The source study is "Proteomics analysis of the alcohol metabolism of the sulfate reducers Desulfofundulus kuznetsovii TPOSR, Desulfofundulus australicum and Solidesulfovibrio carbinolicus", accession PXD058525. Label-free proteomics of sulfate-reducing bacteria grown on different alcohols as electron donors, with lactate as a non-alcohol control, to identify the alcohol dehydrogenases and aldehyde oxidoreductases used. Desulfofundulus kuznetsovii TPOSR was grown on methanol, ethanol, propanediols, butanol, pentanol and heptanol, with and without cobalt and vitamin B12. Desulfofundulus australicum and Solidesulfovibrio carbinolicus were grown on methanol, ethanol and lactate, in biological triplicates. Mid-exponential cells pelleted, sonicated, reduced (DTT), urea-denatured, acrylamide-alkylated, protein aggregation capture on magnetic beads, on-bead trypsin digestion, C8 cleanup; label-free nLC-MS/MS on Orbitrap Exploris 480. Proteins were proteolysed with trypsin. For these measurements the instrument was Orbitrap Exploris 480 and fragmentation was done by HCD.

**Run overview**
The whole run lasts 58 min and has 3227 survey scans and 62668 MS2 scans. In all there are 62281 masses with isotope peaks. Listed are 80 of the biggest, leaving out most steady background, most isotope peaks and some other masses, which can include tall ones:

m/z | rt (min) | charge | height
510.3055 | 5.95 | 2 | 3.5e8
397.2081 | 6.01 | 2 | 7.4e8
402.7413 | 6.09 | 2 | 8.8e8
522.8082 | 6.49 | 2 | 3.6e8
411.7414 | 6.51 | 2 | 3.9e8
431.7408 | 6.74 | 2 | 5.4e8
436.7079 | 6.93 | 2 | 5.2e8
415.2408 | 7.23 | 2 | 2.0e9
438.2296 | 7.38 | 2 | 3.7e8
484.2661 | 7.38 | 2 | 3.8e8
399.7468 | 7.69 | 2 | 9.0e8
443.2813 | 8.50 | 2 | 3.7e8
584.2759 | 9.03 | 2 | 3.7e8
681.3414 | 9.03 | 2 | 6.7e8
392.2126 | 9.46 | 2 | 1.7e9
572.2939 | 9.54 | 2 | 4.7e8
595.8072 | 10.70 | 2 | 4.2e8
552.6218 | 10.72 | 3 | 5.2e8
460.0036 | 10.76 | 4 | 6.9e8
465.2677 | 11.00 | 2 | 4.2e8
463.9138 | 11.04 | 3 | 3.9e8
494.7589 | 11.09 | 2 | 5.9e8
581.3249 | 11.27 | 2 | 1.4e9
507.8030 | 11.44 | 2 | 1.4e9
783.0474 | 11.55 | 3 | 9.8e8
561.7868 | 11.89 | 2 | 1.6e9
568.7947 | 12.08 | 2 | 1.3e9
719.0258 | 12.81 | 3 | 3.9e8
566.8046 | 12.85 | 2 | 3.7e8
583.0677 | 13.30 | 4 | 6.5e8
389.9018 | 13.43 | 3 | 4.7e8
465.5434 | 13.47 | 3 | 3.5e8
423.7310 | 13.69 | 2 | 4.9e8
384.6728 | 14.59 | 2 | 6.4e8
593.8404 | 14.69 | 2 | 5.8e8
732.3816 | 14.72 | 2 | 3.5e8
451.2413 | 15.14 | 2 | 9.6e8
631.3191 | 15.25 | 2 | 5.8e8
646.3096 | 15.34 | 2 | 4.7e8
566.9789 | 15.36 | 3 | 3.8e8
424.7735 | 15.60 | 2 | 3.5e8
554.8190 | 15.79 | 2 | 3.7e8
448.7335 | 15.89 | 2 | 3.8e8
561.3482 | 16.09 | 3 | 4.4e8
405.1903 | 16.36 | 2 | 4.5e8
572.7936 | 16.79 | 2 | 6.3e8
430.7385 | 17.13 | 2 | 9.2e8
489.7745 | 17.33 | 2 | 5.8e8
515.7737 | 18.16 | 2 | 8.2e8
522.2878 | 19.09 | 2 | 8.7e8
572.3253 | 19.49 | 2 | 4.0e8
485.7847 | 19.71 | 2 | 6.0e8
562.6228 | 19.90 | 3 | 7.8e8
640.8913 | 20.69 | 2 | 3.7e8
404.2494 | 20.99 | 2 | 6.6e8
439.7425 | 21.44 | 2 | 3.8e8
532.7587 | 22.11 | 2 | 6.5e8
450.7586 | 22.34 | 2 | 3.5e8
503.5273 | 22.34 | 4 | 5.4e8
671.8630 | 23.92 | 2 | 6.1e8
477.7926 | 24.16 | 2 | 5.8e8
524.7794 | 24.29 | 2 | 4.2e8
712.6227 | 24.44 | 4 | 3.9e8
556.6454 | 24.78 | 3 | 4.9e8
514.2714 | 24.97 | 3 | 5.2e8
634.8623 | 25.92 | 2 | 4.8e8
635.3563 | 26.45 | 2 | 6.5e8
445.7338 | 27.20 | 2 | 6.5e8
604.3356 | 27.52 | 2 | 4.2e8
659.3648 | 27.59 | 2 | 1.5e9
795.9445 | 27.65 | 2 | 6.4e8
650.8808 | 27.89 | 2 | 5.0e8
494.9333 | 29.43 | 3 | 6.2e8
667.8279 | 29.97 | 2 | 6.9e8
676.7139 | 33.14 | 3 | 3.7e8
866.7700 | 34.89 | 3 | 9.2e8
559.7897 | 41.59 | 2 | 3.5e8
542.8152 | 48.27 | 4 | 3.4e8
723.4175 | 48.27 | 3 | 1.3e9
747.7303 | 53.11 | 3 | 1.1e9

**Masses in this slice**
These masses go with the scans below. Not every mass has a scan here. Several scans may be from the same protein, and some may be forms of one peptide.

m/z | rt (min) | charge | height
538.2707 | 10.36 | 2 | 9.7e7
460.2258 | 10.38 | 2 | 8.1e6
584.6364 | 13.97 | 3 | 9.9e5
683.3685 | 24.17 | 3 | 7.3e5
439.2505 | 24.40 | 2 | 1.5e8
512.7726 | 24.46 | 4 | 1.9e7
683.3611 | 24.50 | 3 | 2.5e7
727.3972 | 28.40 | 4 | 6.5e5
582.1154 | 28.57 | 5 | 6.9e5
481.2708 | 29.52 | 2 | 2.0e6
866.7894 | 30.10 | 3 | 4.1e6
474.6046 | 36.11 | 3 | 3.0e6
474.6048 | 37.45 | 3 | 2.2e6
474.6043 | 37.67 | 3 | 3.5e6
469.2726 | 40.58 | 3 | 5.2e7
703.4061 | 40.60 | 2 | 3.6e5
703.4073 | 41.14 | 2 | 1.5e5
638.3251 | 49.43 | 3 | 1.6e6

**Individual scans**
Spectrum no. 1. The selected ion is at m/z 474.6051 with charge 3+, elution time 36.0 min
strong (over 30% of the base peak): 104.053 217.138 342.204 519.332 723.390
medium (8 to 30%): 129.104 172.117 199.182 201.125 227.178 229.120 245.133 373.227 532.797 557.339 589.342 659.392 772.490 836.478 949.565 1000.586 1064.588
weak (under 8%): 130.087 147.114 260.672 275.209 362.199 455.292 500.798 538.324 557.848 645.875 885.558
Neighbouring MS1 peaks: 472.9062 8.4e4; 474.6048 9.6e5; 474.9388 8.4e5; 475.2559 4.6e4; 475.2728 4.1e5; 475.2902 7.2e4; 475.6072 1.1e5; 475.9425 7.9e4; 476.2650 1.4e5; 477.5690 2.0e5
Best match: MLLDLLGM[Oxidation]PFKK
Confidence: very high, 99%
Other contenders: n/a
Protein: Large ribosomal subunit protein uL5 (rplE, A0A4P6HML8, Solidesulfovibrio carbinolicus)
Peak labels: a2 at 217.138 | y6 at 723.390 | Imm-M at 104.053 | y4 at 519.332 | internal LLD at 342.204 | internal LD at 229.120 | y7 at 836.478 | b2 at 245.133 | y6-CH4SO at 659.392 | internal LL-CO at 199.182 | internal LD-CO at 201.125 | internal PFK at 373.227 | y10++ at 589.342 | y9 at 1064.588 | y10-CH4SO++ at 557.339 | y9++ at 532.797 | y1-H2O at 129.104 | y9-CH4SO at 1000.586 | y8 at 949.565 | internal LL at 227.178 | y2 at 275.209 | y1-NH3 at 130.087 | internal LLDL at 455.292 | y1 at 147.114 | y8-CH4SO at 885.558 | y11++ at 645.875 | y6++ at 362.199 | y9-CH4SO++ at 500.798

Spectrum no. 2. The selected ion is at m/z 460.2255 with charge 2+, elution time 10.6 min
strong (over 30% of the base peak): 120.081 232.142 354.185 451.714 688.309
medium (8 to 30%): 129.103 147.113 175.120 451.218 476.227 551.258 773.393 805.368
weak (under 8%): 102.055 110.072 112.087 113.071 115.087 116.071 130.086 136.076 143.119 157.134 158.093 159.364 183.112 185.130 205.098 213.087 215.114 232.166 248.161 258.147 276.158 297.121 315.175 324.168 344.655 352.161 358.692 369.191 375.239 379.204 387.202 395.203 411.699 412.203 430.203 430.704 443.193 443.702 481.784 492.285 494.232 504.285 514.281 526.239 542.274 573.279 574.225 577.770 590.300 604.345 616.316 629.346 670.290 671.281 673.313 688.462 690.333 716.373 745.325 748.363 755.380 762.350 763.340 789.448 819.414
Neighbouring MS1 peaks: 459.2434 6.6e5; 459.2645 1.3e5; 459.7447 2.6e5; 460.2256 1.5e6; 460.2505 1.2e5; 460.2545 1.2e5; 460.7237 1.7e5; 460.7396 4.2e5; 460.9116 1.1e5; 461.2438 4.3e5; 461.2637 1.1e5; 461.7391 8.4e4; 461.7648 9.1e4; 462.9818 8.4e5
Best match: PDRGFDGR
Confidence: very high, 99%
Other contenders: n/a
Protein: Large ribosomal subunit protein uL5 (rplE, A0A4P6HML8, Solidesulfovibrio carbinolicus)
Peak labels: y2 at 232.142 | b6 at 688.309 | y6++ at 354.185 | parent-NH3++ at 451.714 | Imm-F at 120.081 | y5 at 551.258 | y7-NH3 at 805.368 | y4-H2O at 476.227 | y1 at 175.120 | parent-H2O++ at 451.218 | Imm-R-NH3 at 112.087 | b7 at 745.325 | y2-NH3 at 215.114 | b6-NH3 at 671.281 | b3 at 369.191 | y6-NH3 at 690.333 | b4-NH3++ at 205.098 | b3-NH3 at 352.161 | b2 at 213.087 | y1-NH3 at 158.093 | b5 at 573.279 | y4 at 494.232 | b6-H2O at 670.290 | y7++ 13C at 412.203 | b6++ at 344.655 | y7++ at 411.699

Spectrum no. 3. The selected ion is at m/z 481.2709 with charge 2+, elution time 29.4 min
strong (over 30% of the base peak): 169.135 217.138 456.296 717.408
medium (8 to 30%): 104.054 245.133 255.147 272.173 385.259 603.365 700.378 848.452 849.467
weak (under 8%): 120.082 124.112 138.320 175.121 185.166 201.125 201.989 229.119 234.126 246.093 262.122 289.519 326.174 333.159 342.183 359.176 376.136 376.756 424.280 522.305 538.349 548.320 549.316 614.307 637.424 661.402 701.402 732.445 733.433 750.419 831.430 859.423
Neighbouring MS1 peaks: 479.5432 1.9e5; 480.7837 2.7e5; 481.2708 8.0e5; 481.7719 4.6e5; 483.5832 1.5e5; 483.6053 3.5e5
Best match: LMNFALPR
Confidence: very high, 99%
Other contenders: n/a
Protein: Large ribosomal subunit protein uL5 (rplE, A0A4P6HML8, Solidesulfovibrio carbinolicus)
Peak labels: y6 at 717.408 | a2 at 217.138 | y4 at 456.296 | y5 at 603.365 | y7 at 848.452 | y2 at 272.173 | b2 at 245.133 | y6-NH3 at 700.378 | y3 at 385.259 | y2-NH3 at 255.147 | Imm-M at 104.054 | y7-NH3 at 831.430 | internal NFA at 333.159 | internal NF at 262.122 | b3 at 359.176 | internal MN at 246.093 | internal NF-CO at 234.126 | Imm-F at 120.082 | y1 at 175.121

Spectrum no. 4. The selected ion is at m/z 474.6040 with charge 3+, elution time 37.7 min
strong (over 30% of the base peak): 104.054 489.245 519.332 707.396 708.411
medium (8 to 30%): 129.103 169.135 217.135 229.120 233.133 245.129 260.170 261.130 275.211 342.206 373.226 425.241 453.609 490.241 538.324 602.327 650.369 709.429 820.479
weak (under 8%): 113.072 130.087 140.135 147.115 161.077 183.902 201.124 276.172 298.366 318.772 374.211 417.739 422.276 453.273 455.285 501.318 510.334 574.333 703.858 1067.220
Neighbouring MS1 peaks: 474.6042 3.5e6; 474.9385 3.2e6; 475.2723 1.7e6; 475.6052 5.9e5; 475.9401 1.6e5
The same precursor as scan 1, but 2 min later. A modification may sit on another residue here, which would move the fragments between the two sites. Recurring here: that scan's y1, y2 and y4.
Best match: M[Oxidation]LLDLLGMPFKK
Confidence: very high, 99%
Other contenders: n/a
Protein: Large ribosomal subunit protein uL5 (rplE, A0A4P6HML8, Solidesulfovibrio carbinolicus)
Peak labels: y4 at 519.332 | y6 at 707.396 | Imm-M at 104.054 | b4 at 489.245 | b5-CH4SO at 538.324 | a2 at 233.133 | internal PFK at 373.226 | y4++ at 260.170 | y1-H2O at 129.103 | b5 at 602.327 | y7 at 820.479 | y2 at 275.211 | internal PF at 245.129 | internal PF-CO at 217.135 | b4-CH4SO at 425.241 | b2 at 261.130 | y5 at 650.369 | internal LLD at 342.206 | internal LD at 229.120 | parent-CH4SO+++ 13C at 453.609 | y1 at 147.115 | parent-CH4SO+++ at 453.273 | internal FK at 276.172 | y3 at 422.276 | b3 at 374.211 | a5 at 574.333 | y1-NH3 at 130.087 | internal LD-CO at 201.124

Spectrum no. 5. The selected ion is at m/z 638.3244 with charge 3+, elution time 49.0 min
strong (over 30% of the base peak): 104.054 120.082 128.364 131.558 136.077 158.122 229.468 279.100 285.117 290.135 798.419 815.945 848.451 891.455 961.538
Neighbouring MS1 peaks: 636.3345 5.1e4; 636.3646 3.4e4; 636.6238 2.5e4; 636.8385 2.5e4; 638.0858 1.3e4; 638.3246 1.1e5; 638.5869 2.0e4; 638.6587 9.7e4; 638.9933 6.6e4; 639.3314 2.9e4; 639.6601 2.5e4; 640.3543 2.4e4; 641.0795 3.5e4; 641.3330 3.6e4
Best match: MWDYLDKLMNFALPR
Confidence: high, 90%
Other contenders: n/a
Protein: Large ribosomal subunit protein uL5 (rplE, A0A4P6HML8, Solidesulfovibrio carbinolicus)
Peak labels: a2 at 290.135 | y8 at 961.538 | y7 at 848.451 | Imm-M at 104.054 | y13++ at 798.419 | y14++ at 891.455 | internal DY at 279.100 | Imm-Y at 136.077 | Imm-F at 120.082

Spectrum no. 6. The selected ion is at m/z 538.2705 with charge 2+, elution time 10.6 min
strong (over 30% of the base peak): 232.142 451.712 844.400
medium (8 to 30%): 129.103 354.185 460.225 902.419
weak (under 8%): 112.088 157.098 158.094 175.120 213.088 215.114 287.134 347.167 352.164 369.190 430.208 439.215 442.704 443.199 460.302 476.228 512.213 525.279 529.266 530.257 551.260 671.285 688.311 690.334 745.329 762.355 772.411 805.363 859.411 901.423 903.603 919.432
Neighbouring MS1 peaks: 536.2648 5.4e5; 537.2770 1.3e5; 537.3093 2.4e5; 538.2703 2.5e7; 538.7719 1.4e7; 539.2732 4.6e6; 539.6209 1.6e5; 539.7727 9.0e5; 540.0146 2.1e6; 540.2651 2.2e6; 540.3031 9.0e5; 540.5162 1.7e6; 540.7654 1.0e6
Relative to scan 2, the neutral mass is about 156.09 Da heavier. The two peak together, so the shorter may have broken off the longer in the ion source. Recurring here: that scan's y1, y2, y5 and y6++. Moved by the same mass: scan 2's b3 to 525.279 (b5 here), b6 to 844.400 (b8 here), b7 to 901.423 (b9 here).
Best match: GVPDRGFDGR
Confidence: very high, 99%
Other contenders: n/a
Protein: Large ribosomal subunit protein uL5 (rplE, A0A4P6HML8, Solidesulfovibrio carbinolicus)
Peak labels: y2 at 232.142 | b8 at 844.400 | y8-NH3++ at 451.712 | y6++ at 354.185 | y8++ at 460.225 | a2 at 129.103 | y8-NH3 at 902.419 | y5 at 551.260 | parent-H2O++ at 529.266 | y1 at 175.120 | b2 at 157.098 | internal PDRGFD at 688.311 | b9 at 901.423 | y7-NH3 at 805.363 | y4-H2O at 476.228 | Imm-R-NH3 at 112.088 | y6-NH3 at 690.334 | b5 at 525.279 | y2-NH3 at 215.114 | b9-NH3++ at 442.704 | y1-NH3 at 158.094 | internal PD at 213.088 | internal PDR at 369.190 | y3 at 347.167

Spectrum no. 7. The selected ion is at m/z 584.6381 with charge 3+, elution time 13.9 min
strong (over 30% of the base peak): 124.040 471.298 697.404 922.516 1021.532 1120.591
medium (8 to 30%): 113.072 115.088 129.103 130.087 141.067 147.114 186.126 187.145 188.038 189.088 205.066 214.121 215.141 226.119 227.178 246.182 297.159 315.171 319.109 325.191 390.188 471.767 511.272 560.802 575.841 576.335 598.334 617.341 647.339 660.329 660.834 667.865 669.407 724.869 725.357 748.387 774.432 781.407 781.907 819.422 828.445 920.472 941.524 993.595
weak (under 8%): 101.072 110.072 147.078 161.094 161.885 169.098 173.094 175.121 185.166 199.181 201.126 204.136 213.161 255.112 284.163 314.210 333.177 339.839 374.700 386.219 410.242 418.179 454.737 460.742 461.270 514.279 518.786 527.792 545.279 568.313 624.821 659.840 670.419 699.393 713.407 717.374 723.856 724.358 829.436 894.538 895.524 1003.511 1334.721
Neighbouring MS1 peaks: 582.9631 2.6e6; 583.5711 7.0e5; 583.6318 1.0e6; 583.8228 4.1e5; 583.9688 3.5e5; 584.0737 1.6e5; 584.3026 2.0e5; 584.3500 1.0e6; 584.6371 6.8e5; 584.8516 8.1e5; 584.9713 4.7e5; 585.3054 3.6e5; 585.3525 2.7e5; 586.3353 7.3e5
Best match: GM[Oxidation]NVTIVTTATADKEGK
Confidence: very high, 99%
Other contenders: n/a
Protein: Large ribosomal subunit protein uL5 (rplE, A0A4P6HML8, Solidesulfovibrio carbinolicus)
Peak labels: y10 at 1021.532 | y11 at 1120.591 | y1-H2O at 129.103 | y13++ at 667.865 | y1 at 147.114 | b2 at 205.066 | y7 at 748.387 | y9 at 920.472 | y8 at 819.422 | b3 at 319.109 | y10++ at 511.272 | y1-NH3 at 130.087 | y12++ at 617.341 | y11++ at 560.802 | y2-H2O at 186.126 | y15++ at 774.432 | y6 at 647.339 | b2-CH4SO at 141.067 | y3-H2O at 315.171 | internal VTI at 314.210 | y2 at 204.136 | b6-CH4SO at 568.313 | y7++ at 374.700 | y10-H2O at 1003.511 | b4 at 418.179 | y4 at 461.270 | b3-CH4SO at 255.112 | y3 at 333.177 | y13 at 1334.721 | y9++ at 460.742
Probable co-eluting peptide: LLLDAKQPNR, 2+, precursor 584.35. Ions: y1 at 175.121 | b2 at 227.178 | y3 at 386.219 | y4 at 514.279 | y6 at 713.407 | y8 at 941.524

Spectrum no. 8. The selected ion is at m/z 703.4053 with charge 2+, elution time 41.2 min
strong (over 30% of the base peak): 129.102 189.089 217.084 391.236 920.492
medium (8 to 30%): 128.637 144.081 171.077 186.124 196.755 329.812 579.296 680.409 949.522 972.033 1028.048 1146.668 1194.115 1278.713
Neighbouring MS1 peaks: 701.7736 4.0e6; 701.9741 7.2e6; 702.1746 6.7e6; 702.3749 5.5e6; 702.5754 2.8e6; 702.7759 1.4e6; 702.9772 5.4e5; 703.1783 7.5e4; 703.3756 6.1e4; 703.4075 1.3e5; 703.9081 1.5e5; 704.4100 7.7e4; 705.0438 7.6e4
Best match: KMLLDLLGMPFK
Confidence: high, 90%
Other contenders: n/a
Protein: Large ribosomal subunit protein uL5 (rplE, A0A4P6HML8, Solidesulfovibrio carbinolicus)
Peak labels: y1-H2O at 129.102 | y3 at 391.236 | y8 at 920.492 | y10 at 1146.668 | y5 at 579.296

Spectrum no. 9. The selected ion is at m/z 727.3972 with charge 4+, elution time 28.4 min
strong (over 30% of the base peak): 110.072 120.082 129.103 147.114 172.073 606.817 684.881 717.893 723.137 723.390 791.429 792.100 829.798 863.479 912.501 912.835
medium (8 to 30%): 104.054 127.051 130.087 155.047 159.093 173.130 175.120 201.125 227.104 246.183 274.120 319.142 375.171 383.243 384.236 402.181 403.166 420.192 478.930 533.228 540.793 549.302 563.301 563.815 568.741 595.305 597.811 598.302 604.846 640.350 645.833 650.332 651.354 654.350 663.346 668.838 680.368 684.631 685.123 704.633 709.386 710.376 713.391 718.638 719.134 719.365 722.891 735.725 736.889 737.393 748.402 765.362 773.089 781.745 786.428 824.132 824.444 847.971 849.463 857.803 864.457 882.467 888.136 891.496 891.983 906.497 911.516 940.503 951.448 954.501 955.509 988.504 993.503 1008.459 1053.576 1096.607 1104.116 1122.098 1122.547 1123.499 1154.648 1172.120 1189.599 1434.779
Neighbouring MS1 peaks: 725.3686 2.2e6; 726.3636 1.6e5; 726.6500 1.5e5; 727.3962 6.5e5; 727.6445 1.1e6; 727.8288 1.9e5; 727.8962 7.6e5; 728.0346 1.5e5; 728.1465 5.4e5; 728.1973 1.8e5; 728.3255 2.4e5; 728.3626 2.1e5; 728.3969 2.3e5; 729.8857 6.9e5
Best match: GNFTLGIREHSIFPEINVDRVEHVK
Confidence: high, 90%
Other contenders: n/a
Protein: Large ribosomal subunit protein uL5 (rplE, A0A4P6HML8, Solidesulfovibrio carbinolicus)
Peak labels: y22+++ at 863.479 | y20+++ at 792.100 | y12++ at 717.893 | y21+++ at 829.798 | Imm-F at 120.082 | y23+++ 13C at 912.835 | b2 at 172.073 | y13++ at 791.429 | parent-NH3++++ 13C at 723.390 | Imm-H at 110.072 | parent-NH3++++ at 723.137 | y1-H2O at 129.103 | y23+++ at 912.501 | y1 at 147.114 | y23++++ 13C at 684.881 | b11++ at 606.817 | y15++ at 891.496 | b3 at 319.142 | y14++ at 847.971 | y2 at 246.183 | b11-NH3++ at 598.302 | b4 at 420.192 | parent-H2O++++ at 722.891 | y1-NH3 at 130.087 | b2-NH3 at 155.047 | b10++ at 563.301 | y16+++ at 640.350 | b12-H2O++ at 654.350 | y10++ at 604.846 | y19+++ at 773.089 | y12+++ at 478.930 | b13++ 13C at 737.393 | y12 at 1434.779 | y6++ at 384.236 | b11-H2O++ at 597.811 | b4-NH3 at 403.166 | y23++++ at 684.631 | internal SI at 201.125 | b13++ at 736.889 | internal PE at 227.104 | y3 at 383.243 | y12-NH3++ at 709.386 | b17-H2O++ at 954.501 | internal SI-CO at 173.130 | b4-H2O at 402.181

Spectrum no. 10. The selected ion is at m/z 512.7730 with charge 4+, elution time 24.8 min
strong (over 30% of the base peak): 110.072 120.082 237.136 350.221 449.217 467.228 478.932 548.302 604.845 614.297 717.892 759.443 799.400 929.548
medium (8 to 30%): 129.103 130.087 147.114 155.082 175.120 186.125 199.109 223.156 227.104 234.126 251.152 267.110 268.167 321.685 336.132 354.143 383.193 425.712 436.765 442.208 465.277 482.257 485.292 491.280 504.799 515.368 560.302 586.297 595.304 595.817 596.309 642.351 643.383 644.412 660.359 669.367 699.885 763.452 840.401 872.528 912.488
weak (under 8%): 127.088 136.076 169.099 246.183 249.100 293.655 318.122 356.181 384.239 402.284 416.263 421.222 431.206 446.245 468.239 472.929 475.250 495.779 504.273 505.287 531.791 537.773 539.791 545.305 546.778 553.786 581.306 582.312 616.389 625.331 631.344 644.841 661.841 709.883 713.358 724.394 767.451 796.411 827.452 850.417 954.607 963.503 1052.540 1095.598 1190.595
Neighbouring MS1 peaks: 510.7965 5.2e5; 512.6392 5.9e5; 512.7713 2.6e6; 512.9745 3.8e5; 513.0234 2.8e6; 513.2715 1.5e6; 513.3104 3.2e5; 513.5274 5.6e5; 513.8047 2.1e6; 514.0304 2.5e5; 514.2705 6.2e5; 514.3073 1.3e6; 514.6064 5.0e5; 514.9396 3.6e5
Compared with scan 9, this peptide measures about 858.50 Da lighter. The peaks in common include scan 9's y1, y2, y10++, y12++ and y12+++.
Best match: EHSIFPEINVDRVEHVK
Confidence: very high, 99%
Other contenders: n/a
Protein: Large ribosomal subunit protein uL5 (rplE, A0A4P6HML8, Solidesulfovibrio carbinolicus)
Peak labels: Imm-F at 120.082 | y9++ at 548.302 | y10++ at 604.845 | y12++ at 717.892 | b5 at 614.297 | y12+++ at 478.932 | b4-H2O at 449.217 | b4 at 467.228 | internal HV at 237.136 | Imm-H at 110.072 | y11++ at 669.367 | internal PE at 227.104 | b3-H2O at 336.132 | b3 at 354.143 | y1 at 147.114 | y1-H2O at 129.103 | b2 at 267.110 | y11-H2O++ at 660.359 | b7 at 840.401 | internal PE-CO at 199.109 | y1-NH3 at 130.087 | y8++ at 491.280 | y2 at 246.183 | b8-H2O++ at 468.239 | b2-H2O at 249.100 | y9-NH3++ at 539.791 | y6 at 767.451 | y9 at 1095.598 | y15++++ at 446.245 | b6++ at 356.181

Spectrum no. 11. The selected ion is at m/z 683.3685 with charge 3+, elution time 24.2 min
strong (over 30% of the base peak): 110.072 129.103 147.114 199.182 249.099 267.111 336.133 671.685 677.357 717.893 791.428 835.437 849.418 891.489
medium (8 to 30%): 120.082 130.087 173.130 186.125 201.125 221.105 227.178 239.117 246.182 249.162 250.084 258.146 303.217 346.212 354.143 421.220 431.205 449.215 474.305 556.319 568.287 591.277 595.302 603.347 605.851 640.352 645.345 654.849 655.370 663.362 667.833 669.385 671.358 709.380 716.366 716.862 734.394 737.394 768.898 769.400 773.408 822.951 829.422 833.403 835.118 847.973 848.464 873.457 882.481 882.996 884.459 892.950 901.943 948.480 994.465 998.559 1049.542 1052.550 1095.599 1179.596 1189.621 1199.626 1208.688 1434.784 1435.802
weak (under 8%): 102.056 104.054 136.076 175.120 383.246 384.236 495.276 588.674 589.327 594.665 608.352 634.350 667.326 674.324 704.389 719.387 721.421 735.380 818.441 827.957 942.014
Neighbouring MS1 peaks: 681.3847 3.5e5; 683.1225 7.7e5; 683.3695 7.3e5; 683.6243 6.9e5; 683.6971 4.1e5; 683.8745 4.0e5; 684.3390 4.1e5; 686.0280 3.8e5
Same neutral mass as scan 10, at another charge. Recurring here: scan 10's b2, b3, y1, y2, y9 and y12++.
Best match: EHSIFPEINVDRVEHVK
Confidence: high, 90%
Other contenders: n/a
Protein: Large ribosomal subunit protein uL5 (rplE, A0A4P6HML8, Solidesulfovibrio carbinolicus)
Peak labels: y12++ at 717.893 | b2 at 267.111 | y1-H2O at 129.103 | y15++ at 891.489 | y13++ at 791.428 | b2-H2O at 249.099 | Imm-H at 110.072 | parent-H2O+++ at 677.357 | b3-H2O at 336.133 | y1 at 147.114 | internal SI-CO at 173.130 | y7 at 882.481 | b4-H2O at 449.215 | Imm-F at 120.082 | y14++ at 847.973 | internal SI at 201.125 | b3 at 354.143 | y16+++ at 640.352 | b13++ 13C at 769.400 | y2 at 246.182 | y1-NH3 at 130.087 | b13++ at 768.898 | a2 at 239.117 | y9 at 1095.599 | y10 at 1208.688 | b15++ at 901.943 | y12 at 1434.784 | y12-NH3++ at 709.380 | b15-H2O++ at 892.950 | y3 at 383.246 | a1 at 102.056 | y6++ at 384.236

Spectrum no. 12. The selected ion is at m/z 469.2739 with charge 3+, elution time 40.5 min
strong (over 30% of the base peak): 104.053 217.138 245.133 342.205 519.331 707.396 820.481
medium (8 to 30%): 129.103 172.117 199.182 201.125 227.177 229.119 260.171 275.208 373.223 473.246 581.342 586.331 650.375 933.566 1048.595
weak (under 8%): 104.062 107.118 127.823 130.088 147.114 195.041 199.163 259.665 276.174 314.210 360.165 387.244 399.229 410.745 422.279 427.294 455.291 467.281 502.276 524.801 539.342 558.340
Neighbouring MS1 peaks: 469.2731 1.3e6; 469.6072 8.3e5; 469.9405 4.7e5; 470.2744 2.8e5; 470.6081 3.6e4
Relative to scan 4, the neutral mass is about 15.99 Da lighter. Recurring here: that scan's y1, y2, y3, y4, y4++, y5, y6 and y7. Shifted by that mass: that scan's b2 to 245.133, b4 to 473.246, b5 to 586.331.
Best match: MLLDLLGMPFKK
Confidence: very high, 99%
Other contenders: n/a
Protein: Large ribosomal subunit protein uL5 (rplE, A0A4P6HML8, Solidesulfovibrio carbinolicus)
Peak labels: a2 at 217.138 | Imm-M at 104.053 | y6 at 707.396 | y4 at 519.331 | internal LLD at 342.205 | y7 at 820.481 | b2 at 245.133 | y1-H2O at 129.103 | internal PFK at 373.223 | internal LD at 229.119 | y9 at 1048.595 | internal LL-CO at 199.182 | b4 at 473.246 | y8 at 933.566 | y2 at 275.208 | y10++ at 581.342 | internal LD-CO at 201.125 | internal LL at 227.177 | y5 at 650.375 | y4++ at 260.171 | b5 at 586.331 | y3 at 422.279 | y7++ at 410.745 | y1 at 147.114 | y9++ at 524.801 | internal FK at 276.174 | internal LLDL at 455.291 | y1-NH3 at 130.088 | internal DLLG at 399.229 | y8++ at 467.281

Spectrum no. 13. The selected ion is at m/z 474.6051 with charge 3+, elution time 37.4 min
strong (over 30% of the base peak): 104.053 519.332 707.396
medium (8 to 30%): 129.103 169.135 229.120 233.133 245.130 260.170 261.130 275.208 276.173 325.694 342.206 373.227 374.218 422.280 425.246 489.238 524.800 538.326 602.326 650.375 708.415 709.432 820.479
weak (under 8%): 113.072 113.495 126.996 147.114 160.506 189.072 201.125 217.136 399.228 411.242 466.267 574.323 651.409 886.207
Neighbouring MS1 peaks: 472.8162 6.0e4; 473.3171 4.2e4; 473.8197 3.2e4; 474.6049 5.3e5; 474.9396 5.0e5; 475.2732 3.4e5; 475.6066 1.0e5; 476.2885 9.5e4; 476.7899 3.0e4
Same precursor as scan 1. A modification may sit on another residue here, which would move the fragments between the two sites. Recurring here: scan 1's y1, y2 and y4.
Best match: M[Oxidation]LLDLLGMPFKK
Confidence: very high, 99%
Other contenders: n/a
Protein: Large ribosomal subunit protein uL5 (rplE, A0A4P6HML8, Solidesulfovibrio carbinolicus)
Peak labels: y4 at 519.332 | y6 at 707.396 | Imm-M at 104.053 | a2 at 233.133 | b4 at 489.238 | y1-H2O at 129.103 | y4++ at 260.170 | b5-CH4SO at 538.326 | y2 at 275.208 | b5 at 602.326 | internal PFK at 373.227 | b2 at 261.130 | y7 at 820.479 | y3 at 422.280 | internal PF at 245.130 | b3 at 374.218 | internal LLD at 342.206 | internal FK at 276.173 | y9++ at 524.800 | internal LD at 229.120 | y5 at 650.375 | b4-CH4SO at 425.246 | y5++ at 325.694 | y1 at 147.114 | b6-CH4SO at 651.409 | internal LD-CO at 201.125 | internal PF-CO at 217.136 | internal DLLG at 399.228 | internal GM at 189.072

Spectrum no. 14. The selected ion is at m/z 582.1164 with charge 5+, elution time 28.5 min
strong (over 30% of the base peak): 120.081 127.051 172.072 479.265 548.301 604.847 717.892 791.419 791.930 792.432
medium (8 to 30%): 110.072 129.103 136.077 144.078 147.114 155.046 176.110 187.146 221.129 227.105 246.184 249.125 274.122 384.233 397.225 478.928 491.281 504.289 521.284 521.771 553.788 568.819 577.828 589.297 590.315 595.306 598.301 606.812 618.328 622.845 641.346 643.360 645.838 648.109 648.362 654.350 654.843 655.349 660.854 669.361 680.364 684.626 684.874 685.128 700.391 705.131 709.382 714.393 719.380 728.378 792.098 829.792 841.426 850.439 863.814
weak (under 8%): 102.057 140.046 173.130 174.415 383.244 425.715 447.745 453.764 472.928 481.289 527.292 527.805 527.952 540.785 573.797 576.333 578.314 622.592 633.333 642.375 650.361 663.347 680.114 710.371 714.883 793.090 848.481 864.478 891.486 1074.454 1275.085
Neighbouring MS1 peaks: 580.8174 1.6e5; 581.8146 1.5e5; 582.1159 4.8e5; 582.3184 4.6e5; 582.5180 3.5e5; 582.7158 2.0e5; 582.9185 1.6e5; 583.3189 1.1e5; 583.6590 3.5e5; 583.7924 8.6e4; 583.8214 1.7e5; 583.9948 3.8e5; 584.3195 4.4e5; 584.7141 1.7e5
Same neutral mass as scan 9, in a different charge state and at about the same time. The peaks in common include scan 9's y6++, y10++, y12++, y12+++, y13++, y15++, y20+++ and y21+++.
Best match: GNFTLGIREHSIFPEINVDRVEHVK
Confidence: very high, 99%
Other contenders: n/a
Protein: Large ribosomal subunit protein uL5 (rplE, A0A4P6HML8, Solidesulfovibrio carbinolicus)
Peak labels: y12++ at 717.892 | Imm-F at 120.081 | y9++ at 548.301 | y10++ at 604.847 | y12+++ 13C at 479.265 | b2 at 172.072 | y13++ at 791.419 | y12+++ at 478.928 | b2-NH3 at 155.046 | b13-NH3++ at 728.378 | y21+++ at 829.792 | y11++ at 669.361 | Imm-H at 110.072 | b11-NH3++ at 598.301 | y1 at 147.114 | y8++ at 491.281 | b15-NH3++ at 841.426 | y1-H2O at 129.103 | b12-NH3++ 13C at 655.349 | y20+++ at 792.098 | b12-NH3++ at 654.843 | y12-NH3++ at 709.382 | internal PE at 227.105 | b12-H2O++ at 654.350 | internal FT-CO at 221.129 | internal FT at 249.125 | b11++ at 606.812 | y11-NH3++ at 660.854 | a2 at 144.078 | y2 at 246.184 | y6++ at 384.233 | y13+++ at 527.952 | b12++ at 663.347 | y15++ at 891.486 | Imm-E at 102.057 | y7-H2O at 864.478 | y3 at 383.244

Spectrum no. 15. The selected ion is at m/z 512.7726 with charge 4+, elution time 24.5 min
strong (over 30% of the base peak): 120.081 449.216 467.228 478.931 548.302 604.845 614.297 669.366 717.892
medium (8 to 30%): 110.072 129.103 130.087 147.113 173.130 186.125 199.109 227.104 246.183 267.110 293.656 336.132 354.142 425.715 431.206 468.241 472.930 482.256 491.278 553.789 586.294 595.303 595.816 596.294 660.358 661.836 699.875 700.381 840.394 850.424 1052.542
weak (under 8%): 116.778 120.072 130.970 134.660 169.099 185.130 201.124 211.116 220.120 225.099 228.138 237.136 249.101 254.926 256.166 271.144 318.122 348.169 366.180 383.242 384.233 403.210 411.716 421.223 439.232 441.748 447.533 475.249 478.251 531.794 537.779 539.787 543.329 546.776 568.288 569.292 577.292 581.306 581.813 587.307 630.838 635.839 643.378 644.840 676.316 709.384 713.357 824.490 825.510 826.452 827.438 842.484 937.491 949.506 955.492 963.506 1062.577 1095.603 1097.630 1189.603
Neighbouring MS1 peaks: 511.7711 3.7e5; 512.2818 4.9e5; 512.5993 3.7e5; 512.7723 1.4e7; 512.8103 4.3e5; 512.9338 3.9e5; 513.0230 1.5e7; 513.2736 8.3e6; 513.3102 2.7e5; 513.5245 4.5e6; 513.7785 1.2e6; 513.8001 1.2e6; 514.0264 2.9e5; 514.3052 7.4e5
Same precursor as scan 10 and at about the same time. Recurring here: that scan's y2, y8++, y9, y9++, y10++, y11++, y12++ and y12+++.
Best match: EHSIFPEINVDRVEHVK
Confidence: very high, 99%
Other contenders: n/a
Protein: Large ribosomal subunit protein uL5 (rplE, A0A4P6HML8, Solidesulfovibrio carbinolicus)
Peak labels: Imm-F at 120.081 | y10++ at 604.845 | y9++ at 548.302 | y12++ at 717.892 | b5 at 614.297 | y12+++ at 478.931 | y11++ at 669.366 | b4-H2O at 449.216 | b4 at 467.228 | Imm-H at 110.072 | b3 at 354.142 | internal PE at 227.104 | b2 at 267.110 | b3-H2O at 336.132 | y2 at 246.183 | y1 at 147.113 | y1-H2O at 129.103 | y11-H2O++ at 660.358 | internal PE-CO at 199.109 | y1-NH3 at 130.087 | b7 at 840.394 | internal SI-CO at 173.130 | b8-H2O++ at 468.241 | y8++ at 491.278 | a4 at 439.232 | b2-H2O at 249.101 | internal SI at 201.124 | y9 at 1095.603 | y3 at 383.242 | y7++ at 441.748 | y6++ at 384.233 | y12-NH3++ at 709.384 | internal VEH-H2O at 348.169 | internal VEH at 366.180 | internal IN at 228.138 | y9-NH3++ at 539.787 | internal HS at 225.099 | internal HV at 237.136

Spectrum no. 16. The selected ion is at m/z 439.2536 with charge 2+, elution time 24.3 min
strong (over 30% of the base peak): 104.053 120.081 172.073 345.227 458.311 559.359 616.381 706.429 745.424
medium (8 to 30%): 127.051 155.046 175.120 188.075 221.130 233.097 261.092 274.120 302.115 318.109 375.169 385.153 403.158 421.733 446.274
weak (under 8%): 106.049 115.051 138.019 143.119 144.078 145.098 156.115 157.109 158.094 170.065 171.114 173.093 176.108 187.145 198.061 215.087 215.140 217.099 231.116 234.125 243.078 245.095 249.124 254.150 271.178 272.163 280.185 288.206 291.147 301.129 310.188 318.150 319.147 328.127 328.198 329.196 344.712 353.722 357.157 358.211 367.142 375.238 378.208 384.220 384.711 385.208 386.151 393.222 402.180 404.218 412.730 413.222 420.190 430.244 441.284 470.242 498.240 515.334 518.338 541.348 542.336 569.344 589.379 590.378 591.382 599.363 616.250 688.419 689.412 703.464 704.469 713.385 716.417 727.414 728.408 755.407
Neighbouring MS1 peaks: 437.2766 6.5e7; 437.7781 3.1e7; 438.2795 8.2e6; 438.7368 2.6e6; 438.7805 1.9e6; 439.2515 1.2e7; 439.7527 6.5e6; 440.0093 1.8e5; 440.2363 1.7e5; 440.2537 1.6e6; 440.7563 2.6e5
Best match: GNFTLGIR
Confidence: high, 90%
Other contenders: n/a
Protein: Large ribosomal subunit protein uL5 (rplE, A0A4P6HML8, Solidesulfovibrio carbinolicus)
Peak labels: y5 at 559.359 | y4 at 458.311 | y6 at 706.429 | y3 at 345.227 | Imm-F at 120.081 | b2 at 172.073 | y1 at 175.120 | b2-NH3 at 155.046 | internal FT-CO at 221.130 | b3-NH3 at 302.115 | internal FT at 249.124 | y3-NH3 at 328.198 | y2 at 288.206 | y6-H2O at 688.419 | y2-NH3 at 271.178 | y6-H2O++ at 344.712 | y4-NH3 at 441.284 | y5-H2O at 541.348 | a2 at 144.078 | internal LG at 171.114 | y1-NH3 at 158.094 | internal LG-CO at 143.119 | b4-H2O at 402.180 | internal TL-CO at 187.145 | internal FT-H2O at 231.116 | b4 at 420.190 | y5-NH3 at 542.336 | internal TL at 215.140 | a3 at 291.147 | y6++ at 353.722 | internal TLG at 272.163 | internal TLG-H2O at 254.150 | parent-H2O++ at 430.244 | y5++ at 280.185 | b3-H2O at 301.129 | y1-H2O at 157.109

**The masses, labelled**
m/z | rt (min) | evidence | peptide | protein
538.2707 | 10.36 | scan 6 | GVPDRGFDGR | rplE
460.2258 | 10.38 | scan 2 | PDRGFDGR | rplE
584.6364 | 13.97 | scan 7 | GM[Oxidation]NVTIVTTATADKEGK | rplE
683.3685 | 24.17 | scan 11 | EHSIFPEINVDRVEHVK | rplE
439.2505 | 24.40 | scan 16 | GNFTLGIR | rplE
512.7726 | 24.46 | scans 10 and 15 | EHSIFPEINVDRVEHVK | rplE
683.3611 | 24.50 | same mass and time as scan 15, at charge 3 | EHSIFPEINVDRVEHVK | rplE
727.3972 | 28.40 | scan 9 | GNFTLGIREHSIFPEINVDRVEHVK | rplE
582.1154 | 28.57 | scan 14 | GNFTLGIREHSIFPEINVDRVEHVK | rplE
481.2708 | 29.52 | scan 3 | LMNFALPR | rplE
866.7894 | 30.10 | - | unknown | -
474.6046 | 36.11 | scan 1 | MLLDLLGM[Oxidation]PFKK | rplE
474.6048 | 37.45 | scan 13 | M[Oxidation]LLDLLGMPFKK | rplE
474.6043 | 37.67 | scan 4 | M[Oxidation]LLDLLGMPFKK | rplE
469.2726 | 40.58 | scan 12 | MLLDLLGMPFKK | rplE
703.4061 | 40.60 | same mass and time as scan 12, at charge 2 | MLLDLLGMPFKK | rplE
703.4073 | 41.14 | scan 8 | KMLLDLLGMPFK | rplE
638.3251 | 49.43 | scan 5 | MWDYLDKLMNFALPR | rplE

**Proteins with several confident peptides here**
- Scans 1, 2, 3, 4, 5, 6, 7, 8, 9, 10, 11, 12, 13, 14, 15 and 16: 10 peptides of Large ribosomal subunit protein uL5 (rplE, A0A4P6HML8, Solidesulfovibrio carbinolicus). These scans cover residues 96-110 and 116-179 of its 179 residues.